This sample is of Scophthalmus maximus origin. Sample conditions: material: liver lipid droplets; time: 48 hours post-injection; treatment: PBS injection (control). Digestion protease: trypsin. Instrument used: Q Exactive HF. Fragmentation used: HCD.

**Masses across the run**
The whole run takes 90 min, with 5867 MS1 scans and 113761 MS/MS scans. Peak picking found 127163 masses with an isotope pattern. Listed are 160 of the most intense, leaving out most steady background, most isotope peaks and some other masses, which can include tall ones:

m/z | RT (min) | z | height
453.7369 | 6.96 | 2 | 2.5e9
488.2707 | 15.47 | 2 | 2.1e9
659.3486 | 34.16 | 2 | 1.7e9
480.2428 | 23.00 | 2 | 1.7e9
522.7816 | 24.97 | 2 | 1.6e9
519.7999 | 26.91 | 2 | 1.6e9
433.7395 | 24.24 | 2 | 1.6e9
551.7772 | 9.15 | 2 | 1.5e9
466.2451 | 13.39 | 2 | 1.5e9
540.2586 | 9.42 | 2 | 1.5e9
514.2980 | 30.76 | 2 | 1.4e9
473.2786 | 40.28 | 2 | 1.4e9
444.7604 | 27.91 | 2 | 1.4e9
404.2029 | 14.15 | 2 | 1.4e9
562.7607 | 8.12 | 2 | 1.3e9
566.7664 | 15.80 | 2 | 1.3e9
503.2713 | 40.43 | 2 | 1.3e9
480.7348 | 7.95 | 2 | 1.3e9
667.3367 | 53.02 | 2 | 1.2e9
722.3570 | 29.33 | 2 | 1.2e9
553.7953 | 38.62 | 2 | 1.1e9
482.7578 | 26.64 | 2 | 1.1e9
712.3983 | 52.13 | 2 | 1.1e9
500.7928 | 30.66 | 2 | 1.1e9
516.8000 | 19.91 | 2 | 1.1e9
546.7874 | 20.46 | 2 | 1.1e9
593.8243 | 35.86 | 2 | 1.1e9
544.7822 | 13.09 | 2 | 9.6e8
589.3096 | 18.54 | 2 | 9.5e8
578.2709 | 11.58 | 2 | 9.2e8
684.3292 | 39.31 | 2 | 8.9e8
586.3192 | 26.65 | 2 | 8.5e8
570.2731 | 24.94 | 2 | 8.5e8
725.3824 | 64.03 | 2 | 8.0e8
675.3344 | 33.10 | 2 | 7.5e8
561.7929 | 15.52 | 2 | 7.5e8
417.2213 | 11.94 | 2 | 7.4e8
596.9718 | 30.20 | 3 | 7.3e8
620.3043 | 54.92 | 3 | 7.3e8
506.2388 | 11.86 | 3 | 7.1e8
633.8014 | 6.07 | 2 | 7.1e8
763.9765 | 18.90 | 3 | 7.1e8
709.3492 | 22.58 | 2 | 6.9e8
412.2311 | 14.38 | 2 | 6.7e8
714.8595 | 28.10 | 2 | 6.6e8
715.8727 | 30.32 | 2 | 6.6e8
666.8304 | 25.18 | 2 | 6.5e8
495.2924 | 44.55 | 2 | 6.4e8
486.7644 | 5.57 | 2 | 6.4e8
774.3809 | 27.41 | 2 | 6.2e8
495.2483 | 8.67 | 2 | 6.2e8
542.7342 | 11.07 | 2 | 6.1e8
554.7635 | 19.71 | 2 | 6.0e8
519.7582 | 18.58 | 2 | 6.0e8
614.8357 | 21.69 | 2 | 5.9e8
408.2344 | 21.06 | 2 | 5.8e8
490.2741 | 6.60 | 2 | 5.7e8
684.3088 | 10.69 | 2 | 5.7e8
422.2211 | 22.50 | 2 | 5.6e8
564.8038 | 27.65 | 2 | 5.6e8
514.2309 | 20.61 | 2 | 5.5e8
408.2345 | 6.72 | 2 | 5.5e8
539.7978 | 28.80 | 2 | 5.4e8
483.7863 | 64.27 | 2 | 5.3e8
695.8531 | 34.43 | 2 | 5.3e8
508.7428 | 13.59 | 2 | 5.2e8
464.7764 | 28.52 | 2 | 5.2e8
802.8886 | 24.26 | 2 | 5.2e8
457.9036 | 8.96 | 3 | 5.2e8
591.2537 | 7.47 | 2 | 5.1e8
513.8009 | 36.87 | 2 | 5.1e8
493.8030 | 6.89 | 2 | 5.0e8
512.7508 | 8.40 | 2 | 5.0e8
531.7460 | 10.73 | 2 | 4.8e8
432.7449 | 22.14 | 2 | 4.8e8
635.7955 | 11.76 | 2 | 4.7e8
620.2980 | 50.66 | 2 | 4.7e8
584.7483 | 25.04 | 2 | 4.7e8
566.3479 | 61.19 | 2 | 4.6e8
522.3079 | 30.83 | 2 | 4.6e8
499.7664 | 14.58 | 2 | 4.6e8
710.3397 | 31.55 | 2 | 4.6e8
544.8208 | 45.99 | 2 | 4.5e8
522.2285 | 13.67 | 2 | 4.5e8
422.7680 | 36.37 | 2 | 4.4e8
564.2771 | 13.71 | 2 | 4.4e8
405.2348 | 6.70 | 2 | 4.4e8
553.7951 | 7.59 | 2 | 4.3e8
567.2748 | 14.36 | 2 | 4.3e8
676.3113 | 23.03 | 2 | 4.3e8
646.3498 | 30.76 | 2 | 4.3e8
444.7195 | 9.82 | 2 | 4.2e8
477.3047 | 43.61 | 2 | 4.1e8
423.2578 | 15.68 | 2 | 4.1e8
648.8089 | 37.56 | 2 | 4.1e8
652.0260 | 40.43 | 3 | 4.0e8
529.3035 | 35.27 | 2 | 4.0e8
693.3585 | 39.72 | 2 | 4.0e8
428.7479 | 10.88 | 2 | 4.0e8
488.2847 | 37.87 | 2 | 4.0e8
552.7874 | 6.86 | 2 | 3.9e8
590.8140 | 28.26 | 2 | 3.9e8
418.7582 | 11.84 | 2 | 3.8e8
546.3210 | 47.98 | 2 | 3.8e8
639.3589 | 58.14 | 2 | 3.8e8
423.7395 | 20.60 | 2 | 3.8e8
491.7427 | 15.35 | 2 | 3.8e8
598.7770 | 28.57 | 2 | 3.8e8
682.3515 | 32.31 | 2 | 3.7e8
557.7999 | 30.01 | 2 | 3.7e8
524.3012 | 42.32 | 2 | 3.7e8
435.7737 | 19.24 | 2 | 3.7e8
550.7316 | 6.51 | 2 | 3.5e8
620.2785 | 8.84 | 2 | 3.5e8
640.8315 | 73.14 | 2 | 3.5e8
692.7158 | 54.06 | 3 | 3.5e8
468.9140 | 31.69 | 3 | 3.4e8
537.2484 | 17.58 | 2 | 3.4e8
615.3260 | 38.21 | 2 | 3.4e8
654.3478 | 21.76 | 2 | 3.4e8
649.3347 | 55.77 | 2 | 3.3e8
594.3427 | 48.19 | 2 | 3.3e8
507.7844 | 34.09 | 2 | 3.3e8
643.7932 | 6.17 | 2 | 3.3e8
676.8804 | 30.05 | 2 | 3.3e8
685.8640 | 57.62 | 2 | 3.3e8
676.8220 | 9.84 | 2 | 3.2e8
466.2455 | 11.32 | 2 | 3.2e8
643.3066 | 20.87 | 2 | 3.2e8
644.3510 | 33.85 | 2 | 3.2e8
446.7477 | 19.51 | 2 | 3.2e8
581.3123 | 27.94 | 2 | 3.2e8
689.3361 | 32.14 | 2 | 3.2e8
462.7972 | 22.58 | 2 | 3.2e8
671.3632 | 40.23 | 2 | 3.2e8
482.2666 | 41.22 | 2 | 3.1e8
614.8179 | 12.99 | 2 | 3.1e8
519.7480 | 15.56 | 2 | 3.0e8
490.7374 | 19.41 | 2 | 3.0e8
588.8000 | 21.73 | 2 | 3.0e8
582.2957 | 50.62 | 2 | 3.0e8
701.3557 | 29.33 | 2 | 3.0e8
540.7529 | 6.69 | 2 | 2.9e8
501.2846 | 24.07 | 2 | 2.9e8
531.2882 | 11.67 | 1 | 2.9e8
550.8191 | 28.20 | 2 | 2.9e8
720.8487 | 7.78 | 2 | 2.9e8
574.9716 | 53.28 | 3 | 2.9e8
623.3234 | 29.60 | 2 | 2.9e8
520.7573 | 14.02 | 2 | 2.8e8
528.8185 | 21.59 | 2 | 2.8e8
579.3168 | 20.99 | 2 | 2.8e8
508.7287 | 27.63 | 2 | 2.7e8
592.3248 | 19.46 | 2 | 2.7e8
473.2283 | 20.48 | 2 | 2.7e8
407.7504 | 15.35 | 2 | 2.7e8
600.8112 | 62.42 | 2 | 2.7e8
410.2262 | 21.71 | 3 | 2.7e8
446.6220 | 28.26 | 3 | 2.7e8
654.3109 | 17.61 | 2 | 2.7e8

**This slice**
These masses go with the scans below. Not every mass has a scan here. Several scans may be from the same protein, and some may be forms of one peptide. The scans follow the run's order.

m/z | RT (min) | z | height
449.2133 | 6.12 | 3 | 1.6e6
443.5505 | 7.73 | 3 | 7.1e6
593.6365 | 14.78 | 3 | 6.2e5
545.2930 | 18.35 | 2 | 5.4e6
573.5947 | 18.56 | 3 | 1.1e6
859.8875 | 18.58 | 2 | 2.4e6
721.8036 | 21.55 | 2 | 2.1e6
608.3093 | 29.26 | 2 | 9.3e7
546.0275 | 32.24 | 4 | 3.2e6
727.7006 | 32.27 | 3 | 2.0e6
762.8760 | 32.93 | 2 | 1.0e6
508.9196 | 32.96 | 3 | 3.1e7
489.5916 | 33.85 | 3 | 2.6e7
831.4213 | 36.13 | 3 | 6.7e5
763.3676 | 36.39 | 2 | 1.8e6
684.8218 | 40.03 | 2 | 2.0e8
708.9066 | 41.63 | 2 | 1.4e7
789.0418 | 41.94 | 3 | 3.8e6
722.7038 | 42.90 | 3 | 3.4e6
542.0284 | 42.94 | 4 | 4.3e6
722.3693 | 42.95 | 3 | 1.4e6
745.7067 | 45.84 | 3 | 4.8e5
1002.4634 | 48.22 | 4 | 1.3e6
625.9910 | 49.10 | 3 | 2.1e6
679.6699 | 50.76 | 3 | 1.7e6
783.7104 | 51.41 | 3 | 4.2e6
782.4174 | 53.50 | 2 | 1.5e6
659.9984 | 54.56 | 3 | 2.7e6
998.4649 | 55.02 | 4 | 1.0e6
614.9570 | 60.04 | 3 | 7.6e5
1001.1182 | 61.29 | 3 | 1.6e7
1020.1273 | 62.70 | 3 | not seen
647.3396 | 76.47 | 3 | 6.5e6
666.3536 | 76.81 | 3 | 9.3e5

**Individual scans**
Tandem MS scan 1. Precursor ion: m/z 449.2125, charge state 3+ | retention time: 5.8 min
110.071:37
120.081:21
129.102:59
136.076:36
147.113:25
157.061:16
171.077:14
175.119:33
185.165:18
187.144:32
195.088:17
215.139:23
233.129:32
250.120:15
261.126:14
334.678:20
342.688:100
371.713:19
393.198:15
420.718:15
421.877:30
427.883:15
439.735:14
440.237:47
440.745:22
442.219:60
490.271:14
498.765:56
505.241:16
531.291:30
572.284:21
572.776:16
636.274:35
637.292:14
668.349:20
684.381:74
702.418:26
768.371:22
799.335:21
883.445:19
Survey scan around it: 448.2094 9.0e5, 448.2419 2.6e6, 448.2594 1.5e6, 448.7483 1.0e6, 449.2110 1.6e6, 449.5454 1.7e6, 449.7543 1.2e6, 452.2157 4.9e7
Peak annotations:
175.119	y(1)
531.291	y(4)
668.349	y(5)
334.678	y(5)++
883.445	y(8)
442.219	y(8)++
498.765	y(9)++
572.284	y(10)++
110.071	immonium H
Suggested sequence: SN(+0.98)M(+15.99)LGSAHEVQR
Chance of being right: 90%
Alternatives: SNM(+15.99)LGSAHEVQR selected as M+1 5%
From: Spectrin alpha chain, non-erythrocytic 1 (SPTAN1, A0A8D3ACM0)

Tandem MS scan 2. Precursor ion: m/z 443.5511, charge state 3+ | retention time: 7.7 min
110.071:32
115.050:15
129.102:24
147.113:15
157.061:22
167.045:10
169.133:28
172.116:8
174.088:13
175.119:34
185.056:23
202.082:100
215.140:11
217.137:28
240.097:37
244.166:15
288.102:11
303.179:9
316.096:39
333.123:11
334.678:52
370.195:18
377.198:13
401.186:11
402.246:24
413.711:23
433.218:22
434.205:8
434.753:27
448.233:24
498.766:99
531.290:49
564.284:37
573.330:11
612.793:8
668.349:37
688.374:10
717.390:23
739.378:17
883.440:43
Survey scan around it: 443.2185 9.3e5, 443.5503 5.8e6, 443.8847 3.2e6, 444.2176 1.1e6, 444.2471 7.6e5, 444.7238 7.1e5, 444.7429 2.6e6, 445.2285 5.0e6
Compared with scan 1, the neutral mass is about 16.98 Da lighter. The peaks in common include that scan's y(1), y(4), y(5), y(5)++, y(8) and y(9)++.
Peak annotations:
175.119	y(1)
303.179	y(2)
402.246	y(3)
531.290	y(4)
668.349	y(5)
334.678	y(5)++
370.195	y(6)++
413.711	y(7)++
883.440	y(8)
498.766	y(9)++
564.284	y(10)++
202.082	b(2)
333.123	b(3)
433.218	y(8)-H2O++
612.793	y(11)-NH3++
185.056	b(2)-NH3
316.096	b(3)-NH3
174.088	a(2)
110.071	immonium H
Suggested sequence: SNMLGSAHEVQR
Chance of being right: 99%
From: Spectrin alpha chain, non-erythrocytic 1 (SPTAN1, A0A8D3ACM0)

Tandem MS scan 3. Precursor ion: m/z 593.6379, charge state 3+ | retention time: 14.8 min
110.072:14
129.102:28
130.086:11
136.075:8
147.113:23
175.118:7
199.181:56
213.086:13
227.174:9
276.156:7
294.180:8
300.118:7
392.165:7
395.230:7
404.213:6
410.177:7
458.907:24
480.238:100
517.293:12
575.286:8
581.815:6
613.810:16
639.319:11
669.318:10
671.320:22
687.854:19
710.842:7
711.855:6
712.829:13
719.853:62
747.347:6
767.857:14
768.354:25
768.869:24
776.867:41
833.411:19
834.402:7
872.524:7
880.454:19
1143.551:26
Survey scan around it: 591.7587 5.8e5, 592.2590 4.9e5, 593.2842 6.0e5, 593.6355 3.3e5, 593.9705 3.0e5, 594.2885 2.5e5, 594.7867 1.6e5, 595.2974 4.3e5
Peak annotations:
147.113	y(1)
276.156	y(2)
404.213	y(3)
517.293	y(4)
747.347	y(6)
1143.551	y(10)
669.318	y(11)++
712.829	y(12)++
776.867	y(13)++
833.411	y(14)++
227.174	b(2)
129.102	y(1)-H2O
130.086	y(1)-NH3
767.857	y(13)-H2O++
768.354	y(13)-NH3++
199.181	a(2)
392.165	internal QSH(+57.02)-H2O
410.177	internal QSH(+57.02)
110.072	immonium H
Suggested sequence: LIQSH(+57.02)PEAVDDIQEK
Chance of being right: 90%
From: Spectrin alpha chain, non-erythrocytic 1 (SPTAN1, A0A8D3ACM0)

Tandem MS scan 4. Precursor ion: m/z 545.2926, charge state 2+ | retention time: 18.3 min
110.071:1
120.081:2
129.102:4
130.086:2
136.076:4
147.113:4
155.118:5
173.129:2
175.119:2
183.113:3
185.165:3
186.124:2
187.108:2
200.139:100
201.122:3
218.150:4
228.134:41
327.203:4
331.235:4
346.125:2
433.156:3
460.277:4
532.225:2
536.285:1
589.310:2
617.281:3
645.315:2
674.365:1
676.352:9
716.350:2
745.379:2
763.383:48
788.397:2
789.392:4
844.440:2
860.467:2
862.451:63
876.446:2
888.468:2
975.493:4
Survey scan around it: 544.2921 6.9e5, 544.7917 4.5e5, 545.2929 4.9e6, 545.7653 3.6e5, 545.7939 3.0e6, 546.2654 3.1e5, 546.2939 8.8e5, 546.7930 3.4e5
Peak annotations:
147.113	y(1)
218.150	y(2)
331.235	y(3)
460.277	y(4)
676.352	y(6)
763.383	y(7)
862.451	y(8)
228.134	b(2)
327.203	b(3)
129.102	y(1)-H2O
130.086	y(1)-NH3
201.122	y(2)-NH3
745.379	y(7)-H2O
844.440	y(8)-H2O
200.139	a(2)
536.285	parent-H2O++
187.108	internal VS
346.125	internal SEE
433.156	internal SSEE
Suggested sequence: (+57.02)-GLVSSEELAK
Chance of being right: 65%
Alternatives: other 35%
From: Spectrin alpha chain, non-erythrocytic 1 (SPTAN1, A0A8D3ACM0), if the peptide is right

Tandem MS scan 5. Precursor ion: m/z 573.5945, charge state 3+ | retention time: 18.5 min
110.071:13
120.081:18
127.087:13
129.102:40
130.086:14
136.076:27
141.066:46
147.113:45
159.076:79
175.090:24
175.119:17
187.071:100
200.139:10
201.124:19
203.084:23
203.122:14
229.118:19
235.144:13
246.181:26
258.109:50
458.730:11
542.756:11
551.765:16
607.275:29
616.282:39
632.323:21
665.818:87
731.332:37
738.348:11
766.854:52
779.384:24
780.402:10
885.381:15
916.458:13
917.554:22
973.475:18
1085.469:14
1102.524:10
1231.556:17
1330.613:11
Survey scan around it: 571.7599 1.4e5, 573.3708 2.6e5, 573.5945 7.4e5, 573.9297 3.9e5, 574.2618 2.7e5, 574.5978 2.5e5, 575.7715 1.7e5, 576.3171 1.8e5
Peak annotations:
147.113	y(1)
246.181	y(2)
632.323	y(6)
779.384	y(7)
916.458	y(8)
458.730	y(8)++
973.475	y(9)
1102.524	y(10)
551.765	y(10)++
1231.556	y(11)
616.282	y(11)++
1330.613	y(12)
665.818	y(12)++
731.332	y(13)++
766.854	y(14)++
187.071	b(2)
258.109	b(3)
129.102	y(1)-H2O
130.086	y(1)-NH3
542.756	y(10)-H2O++
607.275	y(11)-H2O++
159.076	a(2)
175.090	internal AM-CO
201.124	internal VE-CO
203.084	internal AM
229.118	internal VE
110.071	immonium H
120.081	immonium F
Suggested sequence: GEAMVEEGHFAGEEVK
Chance of being right: 99%
From: Spectrin alpha chain, non-erythrocytic 1 (SPTAN1, A0A8D3ACM0)

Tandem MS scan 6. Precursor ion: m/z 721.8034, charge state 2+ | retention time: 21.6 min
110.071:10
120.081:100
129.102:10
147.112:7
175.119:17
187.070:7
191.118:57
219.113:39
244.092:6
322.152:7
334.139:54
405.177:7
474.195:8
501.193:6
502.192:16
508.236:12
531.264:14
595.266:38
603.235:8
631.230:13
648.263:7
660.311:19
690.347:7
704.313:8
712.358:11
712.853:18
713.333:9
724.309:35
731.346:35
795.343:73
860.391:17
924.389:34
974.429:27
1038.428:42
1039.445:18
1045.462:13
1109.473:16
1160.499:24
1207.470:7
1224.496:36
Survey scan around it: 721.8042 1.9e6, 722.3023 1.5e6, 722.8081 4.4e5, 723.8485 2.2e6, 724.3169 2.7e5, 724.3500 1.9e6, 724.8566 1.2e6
Peak annotations:
175.119	y(1)
322.152	y(2)
508.236	y(3)
595.266	y(4)
724.309	y(5)
795.343	y(6)
924.389	y(7)
1038.428	y(8)
1109.473	y(9)
1224.496	y(10)
219.113	b(2)
334.139	b(3)
405.177	b(4)
648.263	b(6)
531.264	y(4)-CH4SO
660.311	y(5)-CH4SO
731.346	y(6)-CH4SO
860.391	y(7)-CH4SO
974.429	y(8)-CH4SO
1160.499	y(10)-CH4SO
1207.470	y(10)-NH3
502.192	b(5)-NH3
631.230	b(6)-NH3
191.118	a(2)
187.070	internal AD
244.092	internal NE
474.195	internal AESW
120.081	immonium F
Suggested sequence: FADANEAESWM(+15.99)R
Chance of being right: 98%
From: Spectrin alpha chain, non-erythrocytic 1 (SPTAN1, A0A8D3ACM0)

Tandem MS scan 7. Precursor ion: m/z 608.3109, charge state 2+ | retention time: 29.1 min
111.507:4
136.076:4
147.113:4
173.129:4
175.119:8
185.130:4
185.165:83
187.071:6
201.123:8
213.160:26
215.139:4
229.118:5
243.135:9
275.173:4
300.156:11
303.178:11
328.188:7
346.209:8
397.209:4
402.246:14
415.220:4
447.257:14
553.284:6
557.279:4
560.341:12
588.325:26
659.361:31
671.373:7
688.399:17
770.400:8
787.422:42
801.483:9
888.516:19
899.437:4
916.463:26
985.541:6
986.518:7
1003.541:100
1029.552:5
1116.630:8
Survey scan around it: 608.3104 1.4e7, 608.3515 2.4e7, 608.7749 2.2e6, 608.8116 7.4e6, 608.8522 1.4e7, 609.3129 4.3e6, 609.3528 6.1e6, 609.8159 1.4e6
Peak annotations:
175.119	y(1)
303.178	y(2)
402.246	y(3)
588.325	y(4)
659.361	y(5)
787.422	y(6)
916.463	y(7)
1029.552	y(8)
187.071	b(2)
300.156	b(3)
770.400	y(6)-NH3
899.437	y(7)-NH3
Suggested sequence: ADLEQAWVQR
Chance of being right: 99%
From: Spectrin alpha chain, non-erythrocytic 1 (SPTAN1, A0A8D3ACM0)

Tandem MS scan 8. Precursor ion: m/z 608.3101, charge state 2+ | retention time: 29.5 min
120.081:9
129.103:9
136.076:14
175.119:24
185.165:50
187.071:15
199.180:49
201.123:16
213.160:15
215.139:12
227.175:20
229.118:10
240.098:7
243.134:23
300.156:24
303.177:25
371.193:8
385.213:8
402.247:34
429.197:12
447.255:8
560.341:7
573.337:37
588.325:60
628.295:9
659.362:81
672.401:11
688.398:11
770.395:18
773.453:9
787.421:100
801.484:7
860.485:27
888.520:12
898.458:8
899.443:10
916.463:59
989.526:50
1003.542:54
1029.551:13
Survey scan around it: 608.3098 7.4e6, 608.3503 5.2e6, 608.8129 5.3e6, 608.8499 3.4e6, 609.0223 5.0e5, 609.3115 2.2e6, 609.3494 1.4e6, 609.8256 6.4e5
The same precursor as scan 7 and at about the same time. Shared peaks include that scan's y(1), y(2), y(3), y(4), y(5), y(6), y(7) and y(8).
Peak annotations:
175.119	y(1)
303.177	y(2)
402.247	y(3)
588.325	y(4)
659.362	y(5)
787.421	y(6)
916.463	y(7)
1029.551	y(8)
187.071	b(2)
300.156	b(3)
429.197	b(4)
628.295	b(6)
770.395	y(6)-NH3
898.458	y(7)-H2O
899.443	y(7)-NH3
201.123	internal DL-CO
215.139	internal LE-CO
229.118	internal DL
243.134	internal LE
371.193	internal LEQ
Suggested sequence: ADLEQAWVQR
Chance of being right: 99%
From: Spectrin alpha chain, non-erythrocytic 1 (SPTAN1, A0A8D3ACM0)

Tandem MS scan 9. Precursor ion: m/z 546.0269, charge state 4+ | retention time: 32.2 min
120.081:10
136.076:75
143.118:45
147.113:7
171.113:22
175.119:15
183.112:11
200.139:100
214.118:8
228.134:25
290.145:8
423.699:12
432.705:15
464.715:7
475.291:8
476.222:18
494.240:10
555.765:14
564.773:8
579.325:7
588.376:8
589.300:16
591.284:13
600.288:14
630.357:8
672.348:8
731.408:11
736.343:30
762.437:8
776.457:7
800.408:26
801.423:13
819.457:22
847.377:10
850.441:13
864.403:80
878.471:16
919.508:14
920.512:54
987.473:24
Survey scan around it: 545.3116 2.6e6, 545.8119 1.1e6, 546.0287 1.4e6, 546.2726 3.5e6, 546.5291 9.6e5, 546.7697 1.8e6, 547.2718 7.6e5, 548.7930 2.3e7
Peak annotations:
147.113	y(1)
475.291	y(4)
588.376	y(5)
762.437	y(7)
819.457	y(8)
579.325	b(5)
464.715	b(8)++
564.773	b(10)++
600.288	b(11)++
555.765	b(10)-H2O++
591.284	b(11)-H2O++
136.076	immonium Y
Suggested sequence: KHEALM(+15.99)SDLSAYGSSIQSLK
Chance of being right: 90%
From: Spectrin alpha chain, non-erythrocytic 1 (SPTAN1, A0A8D3ACM0)

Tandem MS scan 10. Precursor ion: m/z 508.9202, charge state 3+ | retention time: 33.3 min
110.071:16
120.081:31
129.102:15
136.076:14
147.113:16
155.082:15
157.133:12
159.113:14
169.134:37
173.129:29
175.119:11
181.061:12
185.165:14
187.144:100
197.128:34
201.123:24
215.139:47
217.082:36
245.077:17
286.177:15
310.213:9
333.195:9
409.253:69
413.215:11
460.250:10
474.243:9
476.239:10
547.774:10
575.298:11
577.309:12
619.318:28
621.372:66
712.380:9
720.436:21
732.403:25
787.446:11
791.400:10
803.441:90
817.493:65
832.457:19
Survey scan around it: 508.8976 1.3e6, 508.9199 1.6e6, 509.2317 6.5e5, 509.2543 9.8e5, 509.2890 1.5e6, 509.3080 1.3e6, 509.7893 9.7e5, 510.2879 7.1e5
Peak annotations:
147.113	y(1)
413.215	y(3)
712.380	y(5)
129.102	y(1)-H2O
476.239	y(7)-NH3++
110.071	immonium H
Suggested sequence: EANELQQWIHEK
Chance of being right: 90%
From: Spectrin alpha chain, non-erythrocytic 1 (SPTAN1, A0A8D3ACM0)
Likely co-fragmented peptide: TLALTGQWK, charge 2, m/z 509.29; its peaks: b(2) 215.139, b(3) 286.177, y(5) 619.318, y(6) 732.403, y(7) 803.441

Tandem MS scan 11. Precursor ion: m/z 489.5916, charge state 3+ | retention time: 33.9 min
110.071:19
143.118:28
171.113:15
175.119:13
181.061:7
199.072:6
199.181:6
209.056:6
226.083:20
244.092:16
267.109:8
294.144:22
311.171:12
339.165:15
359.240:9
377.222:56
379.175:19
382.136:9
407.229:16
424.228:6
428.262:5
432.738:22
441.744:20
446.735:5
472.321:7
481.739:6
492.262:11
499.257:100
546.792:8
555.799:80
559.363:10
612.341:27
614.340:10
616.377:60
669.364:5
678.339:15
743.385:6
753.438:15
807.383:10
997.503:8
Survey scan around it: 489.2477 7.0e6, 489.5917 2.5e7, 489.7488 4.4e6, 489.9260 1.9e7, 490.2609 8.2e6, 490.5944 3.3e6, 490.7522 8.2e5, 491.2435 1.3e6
Peak annotations:
175.119	y(1)
359.240	y(3)
472.321	y(4)
616.377	y(6)
753.438	y(7)
377.222	y(7)++
441.744	y(8)++
997.503	y(9)
499.257	y(9)++
555.799	y(10)++
612.341	y(11)++
669.364	y(12)++
244.092	b(2)
432.738	y(8)-H2O++
546.792	y(10)-H2O++
226.083	b(2)-H2O
339.165	b(3)-H2O
267.109	internal EH
382.136	internal DEH
110.071	immonium H
Suggested sequence: ENLLDEHGSIALR
Chance of being right: 99%
From: Spectrin alpha chain, non-erythrocytic 1 (SPTAN1, A0A8D3ACM0)
Likely co-fragmented peptide: GLEWIGM(+15.99)R, charge 2, m/z 489.25; its peaks: b(2) 171.113, y(3) 379.175, y(4) 492.262, y(5) 678.339, y(6) 807.383

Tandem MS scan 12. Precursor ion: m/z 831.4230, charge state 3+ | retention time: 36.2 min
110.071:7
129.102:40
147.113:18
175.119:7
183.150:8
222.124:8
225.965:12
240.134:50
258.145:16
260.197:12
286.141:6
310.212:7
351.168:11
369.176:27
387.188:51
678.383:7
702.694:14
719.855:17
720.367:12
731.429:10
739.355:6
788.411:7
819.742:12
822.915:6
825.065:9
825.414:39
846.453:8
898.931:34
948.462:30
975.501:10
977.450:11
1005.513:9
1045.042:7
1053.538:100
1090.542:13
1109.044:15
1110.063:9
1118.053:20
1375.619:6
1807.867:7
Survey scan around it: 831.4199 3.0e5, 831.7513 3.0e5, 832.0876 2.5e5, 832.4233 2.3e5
Peak annotations:
147.113	y(1)
260.197	y(2)
731.429	y(7)
846.453	y(8)
975.501	y(9)
719.855	y(13)++
898.931	y(17)++
948.462	y(18)++
1053.538	y(20)++
702.694	y(20)+++
1118.053	y(21)++
258.145	b(2)
387.188	b(3)
129.102	y(1)-H2O
1109.044	y(21)-H2O++
240.134	b(2)-H2O
369.176	b(3)-H2O
678.383	b(6)-H2O
825.414	parent-H2O+++
310.212	internal PIV
Suggested sequence: EKEPIVGSVDYGKDEDSAEALLK
Chance of being right: 99%
From: Spectrin alpha chain, non-erythrocytic 1 (SPTAN1, A0A8D3ACM0)

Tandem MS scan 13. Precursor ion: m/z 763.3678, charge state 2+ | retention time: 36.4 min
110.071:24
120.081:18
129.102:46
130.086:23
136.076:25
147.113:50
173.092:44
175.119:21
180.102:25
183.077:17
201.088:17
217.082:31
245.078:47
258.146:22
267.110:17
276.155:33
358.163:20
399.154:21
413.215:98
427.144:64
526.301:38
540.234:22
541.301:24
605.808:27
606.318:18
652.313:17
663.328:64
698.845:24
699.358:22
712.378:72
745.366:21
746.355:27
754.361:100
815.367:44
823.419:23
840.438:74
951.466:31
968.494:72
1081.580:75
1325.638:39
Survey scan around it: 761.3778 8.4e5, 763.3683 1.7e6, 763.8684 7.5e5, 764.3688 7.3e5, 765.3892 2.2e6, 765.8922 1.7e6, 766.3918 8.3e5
Relative to scan 10, the neutral mass is about 0.98 Da heavier. Recurring here: that scan's y(1), y(3) and y(5).
Peak annotations:
147.113	y(1)
276.155	y(2)
413.215	y(3)
526.301	y(4)
712.378	y(5)
840.438	y(6)
968.494	y(7)
1081.580	y(8)
605.808	y(9)++
1325.638	y(10)
663.328	y(10)++
698.845	y(11)++
201.088	b(2)
129.102	y(1)-H2O
130.086	y(1)-NH3
258.146	y(2)-H2O
823.419	y(6)-NH3
951.466	y(7)-NH3
183.077	b(2)-H2O
427.144	b(4)-H2O
540.234	b(5)-H2O
173.092	a(2)
754.361	parent-H2O++
217.082	internal N(+0.98)E-CO
245.078	internal N(+0.98)E
267.110	internal HE
358.163	internal N(+0.98)EL
110.071	immonium H
Suggested sequence: EAN(+0.98)ELQQWIHEK
Chance of being right: 98%
From: Spectrin alpha chain, non-erythrocytic 1 (SPTAN1, A0A8D3ACM0)

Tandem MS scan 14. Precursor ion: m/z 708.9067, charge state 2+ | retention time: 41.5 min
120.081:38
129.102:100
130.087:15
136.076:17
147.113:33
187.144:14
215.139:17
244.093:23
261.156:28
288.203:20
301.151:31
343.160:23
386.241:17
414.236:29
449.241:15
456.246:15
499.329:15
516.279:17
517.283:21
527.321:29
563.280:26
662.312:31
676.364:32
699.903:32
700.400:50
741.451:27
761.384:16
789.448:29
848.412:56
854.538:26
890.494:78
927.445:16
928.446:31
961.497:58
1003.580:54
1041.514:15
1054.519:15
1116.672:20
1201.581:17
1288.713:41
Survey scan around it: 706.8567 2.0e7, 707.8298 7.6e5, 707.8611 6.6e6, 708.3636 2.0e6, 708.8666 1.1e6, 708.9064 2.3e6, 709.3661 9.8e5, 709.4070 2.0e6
Peak annotations:
147.113	y(1)
261.156	y(2)
449.241	y(4)
563.280	y(5)
676.364	y(6)
789.448	y(7)
890.494	y(8)
1003.580	y(9)
1116.672	y(10)
1288.713	y(12)
301.151	b(3)
414.236	b(4)
527.321	b(5)
741.451	b(7)
854.538	b(8)
129.102	y(1)-H2O
130.087	y(1)-NH3
386.241	a(4)
699.903	parent-H2O++
700.400	parent-NH3++
187.144	internal LT-CO
215.139	internal LT
Suggested sequence: KGDILTLLNSTNK
Chance of being right: 99%
From: Spectrin alpha chain, non-erythrocytic 1 (SPTAN1, A0A8D3ACM0)

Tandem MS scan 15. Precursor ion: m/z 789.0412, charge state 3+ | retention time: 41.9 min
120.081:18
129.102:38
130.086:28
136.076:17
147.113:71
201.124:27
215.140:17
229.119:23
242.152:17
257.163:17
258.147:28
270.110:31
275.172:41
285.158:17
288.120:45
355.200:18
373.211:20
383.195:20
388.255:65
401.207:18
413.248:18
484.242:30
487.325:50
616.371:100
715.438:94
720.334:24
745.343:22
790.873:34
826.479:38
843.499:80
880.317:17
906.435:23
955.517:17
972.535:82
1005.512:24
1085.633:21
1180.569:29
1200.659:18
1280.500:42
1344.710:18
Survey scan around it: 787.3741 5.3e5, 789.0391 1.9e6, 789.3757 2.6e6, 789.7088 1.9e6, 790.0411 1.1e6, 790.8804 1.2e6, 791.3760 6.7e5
Peak annotations:
147.113	y(1)
275.172	y(2)
388.255	y(3)
487.325	y(4)
616.371	y(5)
715.438	y(6)
843.499	y(7)
972.535	y(8)
1085.633	y(9)
1200.659	y(10)
1344.710	y(12)
288.120	b(3)
401.207	b(4)
745.343	b(7)
1280.500	b(12)
129.102	y(1)-H2O
130.086	y(1)-NH3
257.163	y(2)-H2O
258.147	y(2)-NH3
826.479	y(7)-NH3
413.248	y(7)-H2O++
955.517	y(8)-NH3
270.110	b(3)-H2O
383.195	b(4)-H2O
484.242	b(5)-H2O
373.211	a(4)
201.124	internal DL-CO
215.140	internal LT
229.119	internal DL
242.152	internal LQ
Suggested sequence: ESALTNEEM(+15.99)GSDLEQVEVLQK
Chance of being right: 99%
From: Spectrin alpha chain, non-erythrocytic 1 (SPTAN1, A0A8D3ACM0)

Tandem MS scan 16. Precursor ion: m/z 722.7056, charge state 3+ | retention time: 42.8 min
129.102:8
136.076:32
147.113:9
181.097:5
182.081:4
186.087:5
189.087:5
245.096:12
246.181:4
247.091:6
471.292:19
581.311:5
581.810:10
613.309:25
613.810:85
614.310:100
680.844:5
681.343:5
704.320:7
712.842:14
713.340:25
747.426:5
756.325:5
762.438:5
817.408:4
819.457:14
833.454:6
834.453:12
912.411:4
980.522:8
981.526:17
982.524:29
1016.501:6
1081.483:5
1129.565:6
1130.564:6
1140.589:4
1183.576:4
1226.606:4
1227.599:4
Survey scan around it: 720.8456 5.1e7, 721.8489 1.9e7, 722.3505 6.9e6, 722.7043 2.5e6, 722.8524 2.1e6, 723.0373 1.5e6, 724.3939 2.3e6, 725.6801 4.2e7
Peak annotations:
147.113	y(1)
762.438	y(7)
819.457	y(8)
982.524	y(9)
1140.589	y(11)
1183.576	b(11)
129.102	y(1)-H2O
136.076	immonium Y
Suggested sequence: KHEALMSDLSAYGSSIQSLK selected as M+1
Chance of being right: 90%
From: Spectrin alpha chain, non-erythrocytic 1 (SPTAN1, A0A8D3ACM0)

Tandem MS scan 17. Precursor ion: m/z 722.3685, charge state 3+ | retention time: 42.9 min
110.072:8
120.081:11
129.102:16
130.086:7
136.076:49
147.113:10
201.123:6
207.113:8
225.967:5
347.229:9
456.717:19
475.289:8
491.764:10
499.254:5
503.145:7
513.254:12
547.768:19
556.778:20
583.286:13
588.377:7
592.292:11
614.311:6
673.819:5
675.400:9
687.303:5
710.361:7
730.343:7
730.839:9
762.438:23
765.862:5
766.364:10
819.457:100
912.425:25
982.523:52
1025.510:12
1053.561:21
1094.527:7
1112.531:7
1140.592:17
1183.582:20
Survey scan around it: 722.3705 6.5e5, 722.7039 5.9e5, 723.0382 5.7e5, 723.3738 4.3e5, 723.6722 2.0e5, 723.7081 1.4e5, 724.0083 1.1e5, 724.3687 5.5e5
Relative to scan 9, the neutral mass is about 15.99 Da lighter. Recurring here: scan 9's y(1), y(4), y(5), y(7) and y(8). Moved by the same mass, divided by the ion's charge: that scan's b(8)++ to 456.717, b(10)++ to 556.778, b(11)++ to 592.292.
Peak annotations:
147.113	y(1)
347.229	y(3)
475.289	y(4)
588.377	y(5)
675.400	y(6)
762.438	y(7)
819.457	y(8)
982.523	y(9)
491.764	y(9)++
1053.561	y(10)
1140.592	y(11)
710.361	b(6)
912.425	b(8)
456.717	b(8)++
1025.510	b(9)
513.254	b(9)++
1112.531	b(10)
556.778	b(10)++
1183.582	b(11)
592.292	b(11)++
673.819	b(12)++
129.102	y(1)-H2O
130.086	y(1)-NH3
1094.527	b(10)-H2O
547.768	b(10)-H2O++
583.286	b(11)-H2O++
201.123	internal LS
110.072	immonium H
136.076	immonium Y
Suggested sequence: KHEALMSDLSAYGSSIQSLK
Chance of being right: 99%
From: Spectrin alpha chain, non-erythrocytic 1 (SPTAN1, A0A8D3ACM0)

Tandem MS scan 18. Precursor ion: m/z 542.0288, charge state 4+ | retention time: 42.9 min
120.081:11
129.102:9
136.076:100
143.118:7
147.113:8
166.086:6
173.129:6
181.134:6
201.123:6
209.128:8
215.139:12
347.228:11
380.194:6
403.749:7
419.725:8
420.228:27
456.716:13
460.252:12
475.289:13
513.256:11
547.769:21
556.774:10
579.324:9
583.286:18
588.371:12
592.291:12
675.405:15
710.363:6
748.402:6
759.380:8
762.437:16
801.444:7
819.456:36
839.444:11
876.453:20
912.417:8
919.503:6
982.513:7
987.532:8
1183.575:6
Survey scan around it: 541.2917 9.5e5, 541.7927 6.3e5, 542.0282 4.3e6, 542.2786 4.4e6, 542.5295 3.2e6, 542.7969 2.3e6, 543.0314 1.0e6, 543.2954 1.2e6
Same neutral mass as scan 17, in a different charge state and at about the same time. The peaks in common include that scan's y(1), y(3), y(4), y(5), y(6), y(7), y(8) and y(9).
Peak annotations:
147.113	y(1)
347.228	y(3)
475.289	y(4)
588.371	y(5)
675.405	y(6)
762.437	y(7)
819.456	y(8)
982.513	y(9)
579.324	b(5)
710.363	b(6)
912.417	b(8)
456.716	b(8)++
513.256	b(9)++
556.774	b(10)++
1183.575	b(11)
592.291	b(11)++
129.102	y(1)-H2O
801.444	y(8)-H2O
547.769	b(10)-H2O++
583.286	b(11)-H2O++
173.129	internal LS-CO
201.123	internal LS
136.076	immonium Y
Suggested sequence: KHEALMSDLSAYGSSIQSLK
Chance of being right: 99%
From: Spectrin alpha chain, non-erythrocytic 1 (SPTAN1, A0A8D3ACM0)

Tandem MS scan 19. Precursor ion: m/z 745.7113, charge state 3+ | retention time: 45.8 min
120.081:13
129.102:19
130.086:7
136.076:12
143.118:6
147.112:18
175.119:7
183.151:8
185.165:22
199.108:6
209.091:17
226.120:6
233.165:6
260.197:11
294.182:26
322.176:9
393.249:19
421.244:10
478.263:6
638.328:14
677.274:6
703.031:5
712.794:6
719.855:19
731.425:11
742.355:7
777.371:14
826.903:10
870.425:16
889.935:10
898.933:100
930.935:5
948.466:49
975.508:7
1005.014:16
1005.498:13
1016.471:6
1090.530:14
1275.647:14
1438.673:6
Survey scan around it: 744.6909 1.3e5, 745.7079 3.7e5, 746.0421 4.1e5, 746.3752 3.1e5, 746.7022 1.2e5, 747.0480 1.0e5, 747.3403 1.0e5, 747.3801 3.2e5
Relative to scan 12, this peptide measures about 257.14 Da lighter. Recurring here: scan 12's y(1), y(2), y(7), y(9), y(13)++, y(17)++ and y(18)++.
Peak annotations:
147.112	y(1)
260.197	y(2)
731.425	y(7)
975.508	y(9)
1090.530	y(10)
1275.647	y(12)
638.328	y(12)++
719.855	y(13)++
777.371	y(14)++
826.903	y(15)++
870.425	y(16)++
898.933	y(17)++
948.466	y(18)++
1005.014	y(19)++
129.102	y(1)-H2O
130.086	y(1)-NH3
889.935	y(17)-H2O++
209.091	b(2)-H2O
322.176	b(3)-H2O
421.244	b(4)-H2O
478.263	b(5)-H2O
199.108	a(2)
136.076	immonium Y
Suggested sequence: EPIVGSVDYGKDEDSAEALLK
Chance of being right: 90%
From: Spectrin alpha chain, non-erythrocytic 1 (SPTAN1, A0A8D3ACM0)

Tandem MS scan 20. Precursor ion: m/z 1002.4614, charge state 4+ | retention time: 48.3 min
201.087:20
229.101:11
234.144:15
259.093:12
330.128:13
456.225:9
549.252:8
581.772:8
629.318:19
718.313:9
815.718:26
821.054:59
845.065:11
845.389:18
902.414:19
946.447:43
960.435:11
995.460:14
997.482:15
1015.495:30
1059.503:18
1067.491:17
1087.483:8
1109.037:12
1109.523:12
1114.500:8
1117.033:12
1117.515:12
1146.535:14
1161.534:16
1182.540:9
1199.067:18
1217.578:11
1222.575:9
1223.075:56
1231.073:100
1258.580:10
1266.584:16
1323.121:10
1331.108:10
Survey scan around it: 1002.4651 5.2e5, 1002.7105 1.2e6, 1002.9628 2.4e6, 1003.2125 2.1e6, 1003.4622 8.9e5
Peak annotations:
234.144	y(2)
549.252	y(5)
946.447	y(9)
1161.534	y(12)
1067.491	y(20)++
1117.033	y(21)++
1182.540	y(22)++
1231.073	y(23)++
821.054	y(23)+++
1266.584	y(24)++
1331.108	y(25)++
629.318	b(6)
845.389	b(8)
902.414	b(9)
1015.495	b(10)
1146.535	b(11)
1217.578	b(12)
1087.483	y(11)-NH3
1199.067	y(23)-CH4SO++
1222.575	y(23)-NH3++
997.482	b(10)-H2O
201.087	internal AE
229.101	internal PM
259.093	internal EE
330.128	internal AEE
456.225	internal PMVQ
Suggested sequence: VASELESEGLMAEEAPMVQAQQQEM(+15.99)LGSAPGKDEADSK
Chance of being right: 55%
Alternatives: VASELESEGLMAEEAPM(+15.99)VQAQQQEMLGSAPGKDEADSK 30%
From: Spectrin alpha chain, non-erythrocytic 1 (SPTAN1, A0A8D3ACM0)

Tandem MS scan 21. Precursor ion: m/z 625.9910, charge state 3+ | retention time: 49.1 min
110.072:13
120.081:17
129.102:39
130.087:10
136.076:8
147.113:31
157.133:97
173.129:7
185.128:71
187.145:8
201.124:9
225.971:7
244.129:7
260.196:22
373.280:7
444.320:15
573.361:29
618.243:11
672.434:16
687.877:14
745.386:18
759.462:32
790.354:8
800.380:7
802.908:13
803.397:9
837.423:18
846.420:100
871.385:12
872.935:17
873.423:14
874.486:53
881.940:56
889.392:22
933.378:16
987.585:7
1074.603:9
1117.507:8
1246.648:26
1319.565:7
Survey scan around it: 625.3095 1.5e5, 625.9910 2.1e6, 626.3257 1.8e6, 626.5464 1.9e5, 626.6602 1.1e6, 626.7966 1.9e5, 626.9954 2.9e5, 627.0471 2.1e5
Peak annotations:
147.113	y(1)
260.196	y(2)
373.280	y(3)
187.145	y(3)++
444.320	y(4)
573.361	y(5)
672.434	y(6)
759.462	y(7)
874.486	y(8)
987.585	y(9)
1074.603	y(10)
1246.648	y(12)
687.877	y(13)++
745.386	y(14)++
802.908	y(15)++
846.420	y(16)++
881.940	y(17)++
185.128	b(2)
889.392	b(9)
1117.507	b(11)
129.102	y(1)-H2O
130.087	y(1)-NH3
837.423	y(16)-H2O++
872.935	y(17)-H2O++
873.423	y(17)-NH3++
871.385	b(9)-H2O
800.380	b(16)-NH3++
157.133	a(2)
173.129	internal SL-CO
201.124	internal SL
244.129	internal DK
Suggested sequence: LASDDKGDSLDSVEALIK
Chance of being right: 99%
From: Spectrin alpha chain, non-erythrocytic 1 (SPTAN1, A0A8D3ACM0)

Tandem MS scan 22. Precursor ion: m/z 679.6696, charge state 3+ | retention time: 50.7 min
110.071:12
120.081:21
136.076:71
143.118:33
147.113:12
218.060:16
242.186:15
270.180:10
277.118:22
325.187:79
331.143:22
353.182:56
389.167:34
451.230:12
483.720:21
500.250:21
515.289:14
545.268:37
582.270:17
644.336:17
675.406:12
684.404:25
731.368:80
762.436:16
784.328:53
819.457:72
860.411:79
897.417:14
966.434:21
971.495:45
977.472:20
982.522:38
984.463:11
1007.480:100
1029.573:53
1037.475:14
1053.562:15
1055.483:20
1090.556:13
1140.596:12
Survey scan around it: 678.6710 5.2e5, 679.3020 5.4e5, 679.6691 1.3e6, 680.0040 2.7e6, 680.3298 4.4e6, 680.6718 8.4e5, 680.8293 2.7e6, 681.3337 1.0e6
Against scan 17, the neutral mass is about 128.10 Da lighter. The peaks in common include scan 17's y(1), y(6), y(7), y(8), y(9), y(10) and y(11). Shifted by that mass: scan 17's b(6) to 582.270 (b(5) here), b(8) to 784.328 (b(7) here), b(9) to 897.417 (b(8) here), b(11) to 1055.483 (b(10) here).
Peak annotations:
147.113	y(1)
675.406	y(6)
762.436	y(7)
819.457	y(8)
982.522	y(9)
1053.562	y(10)
1140.596	y(11)
451.230	b(4)
582.270	b(5)
784.328	b(7)
897.417	b(8)
1055.483	b(10)
242.186	y(2)-H2O
966.434	b(9)-H2O
483.720	b(9)-H2O++
1037.475	b(10)-H2O
110.071	immonium H
136.076	immonium Y
Suggested sequence: HEALMSDLSAYGSSIQSLK
Chance of being right: 99%
From: Spectrin alpha chain, non-erythrocytic 1 (SPTAN1, A0A8D3ACM0)

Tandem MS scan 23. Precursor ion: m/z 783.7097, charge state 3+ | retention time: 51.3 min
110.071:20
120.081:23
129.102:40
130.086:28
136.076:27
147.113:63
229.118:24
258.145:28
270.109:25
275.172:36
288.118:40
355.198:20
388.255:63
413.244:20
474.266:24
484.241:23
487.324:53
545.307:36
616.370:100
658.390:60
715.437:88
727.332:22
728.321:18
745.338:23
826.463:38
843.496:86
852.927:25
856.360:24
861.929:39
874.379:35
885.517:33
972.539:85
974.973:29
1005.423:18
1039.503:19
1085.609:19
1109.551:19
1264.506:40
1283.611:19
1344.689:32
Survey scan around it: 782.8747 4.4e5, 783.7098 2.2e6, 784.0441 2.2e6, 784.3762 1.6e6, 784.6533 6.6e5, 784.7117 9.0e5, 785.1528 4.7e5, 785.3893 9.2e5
Against scan 15, this peptide measures about 15.99 Da lighter. Recurring here: that scan's y(3), y(4), y(5), y(6), y(7), y(8), y(9) and y(12). Shifted by that mass: that scan's b(12) to 1264.506.
Peak annotations:
147.113	y(1)
275.172	y(2)
388.255	y(3)
487.324	y(4)
616.370	y(5)
715.437	y(6)
843.496	y(7)
972.539	y(8)
1085.609	y(9)
1344.689	y(12)
974.973	y(17)++
288.118	b(3)
745.338	b(7)
874.379	b(8)
1005.423	b(9)
1264.506	b(12)
129.102	y(1)-H2O
130.086	y(1)-NH3
258.145	y(2)-NH3
826.463	y(7)-NH3
413.244	y(7)-H2O++
270.109	b(3)-H2O
484.241	b(5)-H2O
727.332	b(7)-H2O
728.321	b(7)-NH3
856.360	b(8)-H2O
229.118	internal DL
Suggested sequence: ESALTNEEMGSDLEQVEVLQK
Chance of being right: 99%
From: Spectrin alpha chain, non-erythrocytic 1 (SPTAN1, A0A8D3ACM0)

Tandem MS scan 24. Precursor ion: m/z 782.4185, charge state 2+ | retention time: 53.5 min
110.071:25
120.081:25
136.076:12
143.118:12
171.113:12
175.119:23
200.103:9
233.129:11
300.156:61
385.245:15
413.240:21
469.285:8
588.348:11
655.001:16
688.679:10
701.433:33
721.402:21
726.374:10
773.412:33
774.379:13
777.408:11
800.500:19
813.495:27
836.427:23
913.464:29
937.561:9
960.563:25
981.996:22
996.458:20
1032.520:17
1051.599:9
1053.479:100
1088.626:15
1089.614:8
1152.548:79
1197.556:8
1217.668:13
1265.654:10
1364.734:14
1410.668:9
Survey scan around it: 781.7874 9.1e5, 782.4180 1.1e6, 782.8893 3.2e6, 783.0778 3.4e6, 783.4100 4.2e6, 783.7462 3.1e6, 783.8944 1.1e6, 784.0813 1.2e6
Peak annotations:
175.119	y(1)
813.495	y(7)
960.563	y(8)
1088.626	y(9)
1217.668	y(10)
1364.734	y(11)
200.103	b(2)
773.412	parent-H2O++
120.081	immonium F
Suggested sequence: QAFEQFGQQLLVR
Chance of being right: 99%
From: Spectrin alpha chain, non-erythrocytic 1 (SPTAN1, A0A8D3ACM0)

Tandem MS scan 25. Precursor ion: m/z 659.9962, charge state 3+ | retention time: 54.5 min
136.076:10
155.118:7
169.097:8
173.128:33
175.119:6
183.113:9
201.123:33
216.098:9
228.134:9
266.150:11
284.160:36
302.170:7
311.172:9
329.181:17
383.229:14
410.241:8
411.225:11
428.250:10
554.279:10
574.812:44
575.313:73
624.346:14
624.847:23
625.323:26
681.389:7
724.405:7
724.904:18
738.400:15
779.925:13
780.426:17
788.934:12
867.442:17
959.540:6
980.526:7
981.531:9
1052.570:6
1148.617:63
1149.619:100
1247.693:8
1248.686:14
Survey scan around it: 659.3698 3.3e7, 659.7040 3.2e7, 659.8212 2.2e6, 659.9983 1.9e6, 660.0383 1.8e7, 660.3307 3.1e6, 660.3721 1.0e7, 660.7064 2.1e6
Peak annotations:
575.313	y(5)
959.540	y(9)
428.250	y(4)-H2O
216.098	a(2)
136.076	immonium Y
Suggested sequence: QDQIENQYGTLLELGEK
Chance of being right: 60%
Alternatives: other 40%
From: Spectrin alpha chain, non-erythrocytic 1 (SPTAN1, A0A8D3ACM0), if the peptide is right
Likely co-fragmented peptide: ISTVQSIVPALEIANQHR, charge 3, m/z 659.37; its peaks: y(1) 175.119, b(2) 201.123, b(3) 302.170, y(4) 554.279, y(6) 738.400, y(7) 867.442, y(8) 980.526, y(10) 1148.617, y(11) 1247.693

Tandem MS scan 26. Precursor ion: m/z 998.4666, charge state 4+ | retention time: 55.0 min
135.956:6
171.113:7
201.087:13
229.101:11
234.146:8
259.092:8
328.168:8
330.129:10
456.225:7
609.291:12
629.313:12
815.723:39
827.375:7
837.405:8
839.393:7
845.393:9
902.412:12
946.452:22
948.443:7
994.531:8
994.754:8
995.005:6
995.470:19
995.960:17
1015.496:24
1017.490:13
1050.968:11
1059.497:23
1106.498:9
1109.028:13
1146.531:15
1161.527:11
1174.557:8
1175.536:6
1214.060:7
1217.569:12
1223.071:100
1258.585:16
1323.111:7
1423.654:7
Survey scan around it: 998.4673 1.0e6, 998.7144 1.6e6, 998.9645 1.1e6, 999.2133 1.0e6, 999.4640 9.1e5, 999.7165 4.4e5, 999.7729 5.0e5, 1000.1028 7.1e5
Peak annotations:
234.146	y(2)
946.452	y(9)
1017.490	y(10)
1161.527	y(12)
995.470	y(19)++
1059.497	y(20)++
1109.028	y(21)++
1174.557	y(22)++
1223.071	y(23)++
815.723	y(23)+++
1258.585	y(24)++
839.393	y(24)+++
1323.111	y(25)++
171.113	b(2)
629.313	b(6)
845.393	b(8)
902.412	b(9)
1015.496	b(10)
1146.531	b(11)
1217.569	b(12)
1050.968	y(20)-NH3++
1214.060	y(23)-H2O++
827.375	b(8)-H2O
201.087	internal AE
229.101	internal PM
259.092	internal EE
328.168	internal PMV
330.129	internal AEE
456.225	internal PMVQ
Suggested sequence: VASELESEGLMAEEAPMVQAQQQEMLGSAPGKDEADSK
Chance of being right: 90%
From: Spectrin alpha chain, non-erythrocytic 1 (SPTAN1, A0A8D3ACM0)

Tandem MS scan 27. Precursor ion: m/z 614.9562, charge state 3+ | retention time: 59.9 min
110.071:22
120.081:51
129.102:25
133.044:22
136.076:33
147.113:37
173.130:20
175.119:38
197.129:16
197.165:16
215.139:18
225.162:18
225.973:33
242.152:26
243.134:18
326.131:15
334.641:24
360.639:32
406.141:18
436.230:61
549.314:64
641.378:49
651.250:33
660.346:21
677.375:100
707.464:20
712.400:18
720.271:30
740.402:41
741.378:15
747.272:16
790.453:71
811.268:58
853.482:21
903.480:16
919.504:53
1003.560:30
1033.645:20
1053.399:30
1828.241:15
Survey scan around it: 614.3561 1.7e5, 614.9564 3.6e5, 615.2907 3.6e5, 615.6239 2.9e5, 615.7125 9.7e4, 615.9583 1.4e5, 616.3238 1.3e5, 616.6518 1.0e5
Peak annotations:
175.119	y(1)
436.230	y(3)
549.314	y(4)
677.375	y(5)
790.453	y(6)
919.504	y(7)
651.250	b(5)
811.268	b(6)
1053.399	b(8)
660.346	y(5)-NH3
215.139	internal LE-CO
242.152	internal LQ
243.134	internal LE
120.081	immonium F
133.044	immonium C(cam)
Suggested sequence: M(+15.99)M(+15.99)LDQC(+57.02)LELQLFNR
Chance of being right: 99%
From: Spectrin alpha chain, non-erythrocytic 1 (SPTAN1, A0A8D3ACM0)

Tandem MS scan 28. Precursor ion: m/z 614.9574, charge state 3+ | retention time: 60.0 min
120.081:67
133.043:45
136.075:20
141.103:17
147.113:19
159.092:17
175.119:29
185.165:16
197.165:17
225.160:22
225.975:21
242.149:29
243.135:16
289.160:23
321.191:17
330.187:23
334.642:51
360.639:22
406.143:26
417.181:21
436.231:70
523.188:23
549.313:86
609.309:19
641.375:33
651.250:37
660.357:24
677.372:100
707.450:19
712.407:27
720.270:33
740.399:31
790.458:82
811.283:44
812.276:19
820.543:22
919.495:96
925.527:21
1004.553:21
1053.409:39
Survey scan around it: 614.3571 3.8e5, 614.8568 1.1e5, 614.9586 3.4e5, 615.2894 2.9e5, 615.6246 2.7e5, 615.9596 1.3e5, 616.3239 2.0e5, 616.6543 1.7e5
Same precursor as scan 27 and at about the same time. Shared peaks include that scan's b(6), b(8), y(1), y(3), y(4), y(5), y(6) and y(7).
Peak annotations:
175.119	y(1)
289.160	y(2)
436.231	y(3)
549.313	y(4)
677.372	y(5)
790.458	y(6)
919.495	y(7)
523.188	b(4)
651.250	b(5)
811.283	b(6)
1053.409	b(8)
660.357	y(5)-NH3
242.149	internal LQ
243.135	internal LE
120.081	immonium F
133.043	immonium C(cam)
Suggested sequence: M(+15.99)M(+15.99)LDQC(+57.02)LELQLFNR
Chance of being right: 99%
From: Spectrin alpha chain, non-erythrocytic 1 (SPTAN1, A0A8D3ACM0)

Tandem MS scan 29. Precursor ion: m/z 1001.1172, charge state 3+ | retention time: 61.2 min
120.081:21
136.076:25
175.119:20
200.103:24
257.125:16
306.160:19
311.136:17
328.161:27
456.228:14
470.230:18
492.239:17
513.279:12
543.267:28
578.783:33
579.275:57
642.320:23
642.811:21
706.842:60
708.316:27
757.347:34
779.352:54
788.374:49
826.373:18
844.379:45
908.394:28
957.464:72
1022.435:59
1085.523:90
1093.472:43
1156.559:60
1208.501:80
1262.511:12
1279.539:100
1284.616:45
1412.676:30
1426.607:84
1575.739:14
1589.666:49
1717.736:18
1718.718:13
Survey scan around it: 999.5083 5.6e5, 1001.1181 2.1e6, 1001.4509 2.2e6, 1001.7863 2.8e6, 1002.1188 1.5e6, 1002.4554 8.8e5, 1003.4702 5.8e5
Peak annotations:
175.119	y(1)
306.160	y(2)
492.239	y(3)
579.275	y(4)
708.316	y(5)
779.352	y(6)
908.394	y(7)
1022.435	y(8)
1093.472	y(9)
1208.501	y(10)
1279.539	y(11)
1426.607	y(12)
1589.666	y(13)
1717.736	y(14)
513.279	b(4)
642.320	b(5)
757.347	b(6)
844.379	b(7)
957.464	b(8)
1085.523	b(9)
543.267	b(9)++
1156.559	b(10)
578.783	b(10)++
1284.616	b(11)
642.811	b(11)++
1412.676	b(12)
706.842	b(12)++
1575.739	b(13)
788.374	b(13)++
1262.511	y(11)-NH3
826.373	b(7)-H2O
470.230	b(8)-H2O++
200.103	internal QA
257.125	internal QQ
311.136	internal YF
328.161	internal QAQ
120.081	immonium F
136.076	immonium Y
Suggested sequence: RQDLEDSLQAQQYFADANEAESWMR
Chance of being right: 99%
From: Spectrin alpha chain, non-erythrocytic 1 (SPTAN1, A0A8D3ACM0)

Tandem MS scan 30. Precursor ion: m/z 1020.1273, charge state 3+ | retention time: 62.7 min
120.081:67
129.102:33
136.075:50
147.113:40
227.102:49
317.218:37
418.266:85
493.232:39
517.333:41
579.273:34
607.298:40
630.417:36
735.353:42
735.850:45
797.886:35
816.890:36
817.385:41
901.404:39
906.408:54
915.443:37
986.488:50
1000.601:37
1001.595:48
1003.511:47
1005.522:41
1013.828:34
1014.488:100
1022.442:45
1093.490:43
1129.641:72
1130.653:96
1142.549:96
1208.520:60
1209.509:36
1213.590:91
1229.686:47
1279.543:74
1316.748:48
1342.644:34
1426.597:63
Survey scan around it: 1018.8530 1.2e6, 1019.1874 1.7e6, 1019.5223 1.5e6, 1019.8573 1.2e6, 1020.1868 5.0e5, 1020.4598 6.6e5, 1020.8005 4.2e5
Peak annotations: none made
Suggested sequence: unassigned

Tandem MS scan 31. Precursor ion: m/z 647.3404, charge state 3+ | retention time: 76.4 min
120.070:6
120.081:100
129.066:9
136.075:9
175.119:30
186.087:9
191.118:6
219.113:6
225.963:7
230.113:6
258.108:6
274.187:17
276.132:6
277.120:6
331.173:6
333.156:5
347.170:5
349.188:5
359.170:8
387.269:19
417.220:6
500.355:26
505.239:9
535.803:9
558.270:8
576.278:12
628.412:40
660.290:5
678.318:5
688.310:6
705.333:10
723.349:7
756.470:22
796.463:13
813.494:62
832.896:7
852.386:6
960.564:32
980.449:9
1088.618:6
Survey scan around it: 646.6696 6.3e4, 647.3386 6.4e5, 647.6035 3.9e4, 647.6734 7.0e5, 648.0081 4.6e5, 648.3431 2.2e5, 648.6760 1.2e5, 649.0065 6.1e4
Against scan 24, the neutral mass is about 376.18 Da heavier. The peaks in common include scan 24's y(1), y(7), y(8) and y(9). Moved by the same mass: scan 24's b(2) to 576.278 (b(6) here).
Peak annotations:
175.119	y(1)
274.187	y(2)
387.269	y(3)
500.355	y(4)
628.412	y(5)
756.470	y(6)
813.494	y(7)
960.564	y(8)
1088.618	y(9)
129.066	b(2)
230.113	b(3)
505.239	b(5)
576.278	b(6)
723.349	b(7)
852.386	b(8)
980.449	b(9)
796.463	y(7)-NH3
359.170	b(4)-H2O
558.270	b(6)-H2O
705.333	b(7)-H2O
186.087	internal GQ
191.118	internal AF-CO
219.113	internal AF
258.108	internal EQ
276.132	internal FQ
277.120	internal FE
333.156	internal QFG
347.170	internal FQA
120.081	immonium F
Suggested sequence: AGTFQAFEQFGQQLLVR
Chance of being right: 99%
From: Spectrin alpha chain, non-erythrocytic 1 (SPTAN1, A0A8D3ACM0)

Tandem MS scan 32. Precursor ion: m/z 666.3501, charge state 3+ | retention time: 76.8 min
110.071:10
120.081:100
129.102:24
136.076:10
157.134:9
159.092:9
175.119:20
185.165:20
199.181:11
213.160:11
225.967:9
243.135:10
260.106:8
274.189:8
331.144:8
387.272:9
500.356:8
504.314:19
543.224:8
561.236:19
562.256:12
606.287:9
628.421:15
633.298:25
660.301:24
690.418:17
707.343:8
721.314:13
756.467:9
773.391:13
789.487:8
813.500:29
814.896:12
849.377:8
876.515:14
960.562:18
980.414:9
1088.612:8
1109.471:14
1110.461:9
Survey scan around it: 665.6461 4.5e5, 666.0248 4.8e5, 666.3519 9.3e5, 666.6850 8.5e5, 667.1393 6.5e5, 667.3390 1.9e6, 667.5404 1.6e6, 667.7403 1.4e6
Relative to scan 31, the neutral mass is about 57.03 Da heavier. The peaks in common include that scan's y(2), y(3), y(4), y(5), y(6), y(7), y(8) and y(9). Moved by the same mass: scan 31's b(5) to 562.256, b(6) to 633.298.
Peak annotations:
175.119	y(1)
274.189	y(2)
387.272	y(3)
500.356	y(4)
628.421	y(5)
756.467	y(6)
813.500	y(7)
960.562	y(8)
1088.612	y(9)
562.256	b(5)
633.298	b(6)
185.165	internal LV-CO
213.160	internal LV
120.081	immonium F
Suggested sequence: (+57.02)-AGTFQAFEQFGQQLLVR
Chance of being right: 70%
Alternatives: other 30%
From: Spectrin alpha chain, non-erythrocytic 1 (SPTAN1, A0A8D3ACM0), if the peptide is right

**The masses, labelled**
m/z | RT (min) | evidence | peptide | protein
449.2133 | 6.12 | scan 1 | SN(+0.98)M(+15.99)LGSAHEVQR | SPTAN1
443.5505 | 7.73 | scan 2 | SNMLGSAHEVQR | SPTAN1
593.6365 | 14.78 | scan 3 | LIQSH(+57.02)PEAVDDIQEK | SPTAN1
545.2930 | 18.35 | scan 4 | (+57.02)-GLVSSEELAK (uncertain) | SPTAN1, if the peptide is right
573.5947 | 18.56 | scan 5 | GEAMVEEGHFAGEEVK | SPTAN1
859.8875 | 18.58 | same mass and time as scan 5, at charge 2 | GEAMVEEGHFAGEEVK | SPTAN1
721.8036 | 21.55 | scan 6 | FADANEAESWM(+15.99)R | SPTAN1
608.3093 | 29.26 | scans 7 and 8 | ADLEQAWVQR | SPTAN1
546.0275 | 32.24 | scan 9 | KHEALM(+15.99)SDLSAYGSSIQSLK | SPTAN1
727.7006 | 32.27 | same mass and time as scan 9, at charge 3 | KHEALM(+15.99)SDLSAYGSSIQSLK | SPTAN1
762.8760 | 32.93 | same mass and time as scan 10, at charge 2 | EANELQQWIHEK | SPTAN1
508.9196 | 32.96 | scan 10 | EANELQQWIHEK | SPTAN1
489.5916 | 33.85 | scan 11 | ENLLDEHGSIALR | SPTAN1
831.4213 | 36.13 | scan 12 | EKEPIVGSVDYGKDEDSAEALLK | SPTAN1
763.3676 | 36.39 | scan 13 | EAN(+0.98)ELQQWIHEK | SPTAN1
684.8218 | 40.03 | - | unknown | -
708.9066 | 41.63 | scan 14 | KGDILTLLNSTNK | SPTAN1
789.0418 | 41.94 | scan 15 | ESALTNEEM(+15.99)GSDLEQVEVLQK | SPTAN1
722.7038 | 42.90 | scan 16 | KHEALMSDLSAYGSSIQSLK selected as M+1 | SPTAN1
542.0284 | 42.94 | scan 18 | KHEALMSDLSAYGSSIQSLK | SPTAN1
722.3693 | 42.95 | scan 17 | KHEALMSDLSAYGSSIQSLK | SPTAN1
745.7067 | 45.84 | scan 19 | EPIVGSVDYGKDEDSAEALLK | SPTAN1
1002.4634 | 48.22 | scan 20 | VASELESEGLMAEEAPMVQAQQQEM(+15.99)LGSAPGKDEADSK (site uncertain) | SPTAN1
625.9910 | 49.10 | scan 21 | LASDDKGDSLDSVEALIK | SPTAN1
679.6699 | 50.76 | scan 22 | HEALMSDLSAYGSSIQSLK | SPTAN1
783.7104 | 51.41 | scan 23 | ESALTNEEMGSDLEQVEVLQK | SPTAN1
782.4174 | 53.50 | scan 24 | QAFEQFGQQLLVR | SPTAN1
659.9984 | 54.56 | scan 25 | QDQIENQYGTLLELGEK (uncertain) | SPTAN1, if the peptide is right
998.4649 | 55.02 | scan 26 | VASELESEGLMAEEAPMVQAQQQEMLGSAPGKDEADSK | SPTAN1
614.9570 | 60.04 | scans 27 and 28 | M(+15.99)M(+15.99)LDQC(+57.02)LELQLFNR | SPTAN1
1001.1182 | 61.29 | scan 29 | RQDLEDSLQAQQYFADANEAESWMR | SPTAN1
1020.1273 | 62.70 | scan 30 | unknown | -
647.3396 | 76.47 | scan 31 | AGTFQAFEQFGQQLLVR | SPTAN1
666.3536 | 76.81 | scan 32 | (+57.02)-AGTFQAFEQFGQQLLVR (uncertain) | SPTAN1, if the peptide is right

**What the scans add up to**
- Scans 1, 2, 3, 5, 6, 7, 8, 9, 10, 11, 12, 13, 14, 15, 16, 17, 18, 19, 20, 21, 22, 23, 24, 26, 27, 28, 29 and 31: 19 peptides of Spectrin alpha chain, non-erythrocytic 1 (SPTAN1, A0A8D3ACM0). These scans cover residues 889-904, 925-992, 1032-1044, 1075-1087, 1121-1153, 1175-1212, 1251-1262, 1324-1338, 1417-1433, 1453-1462, 1464-1477 and 1493-1510 of its 2502 residues. Scans 4, 25 and 32 may belong here too.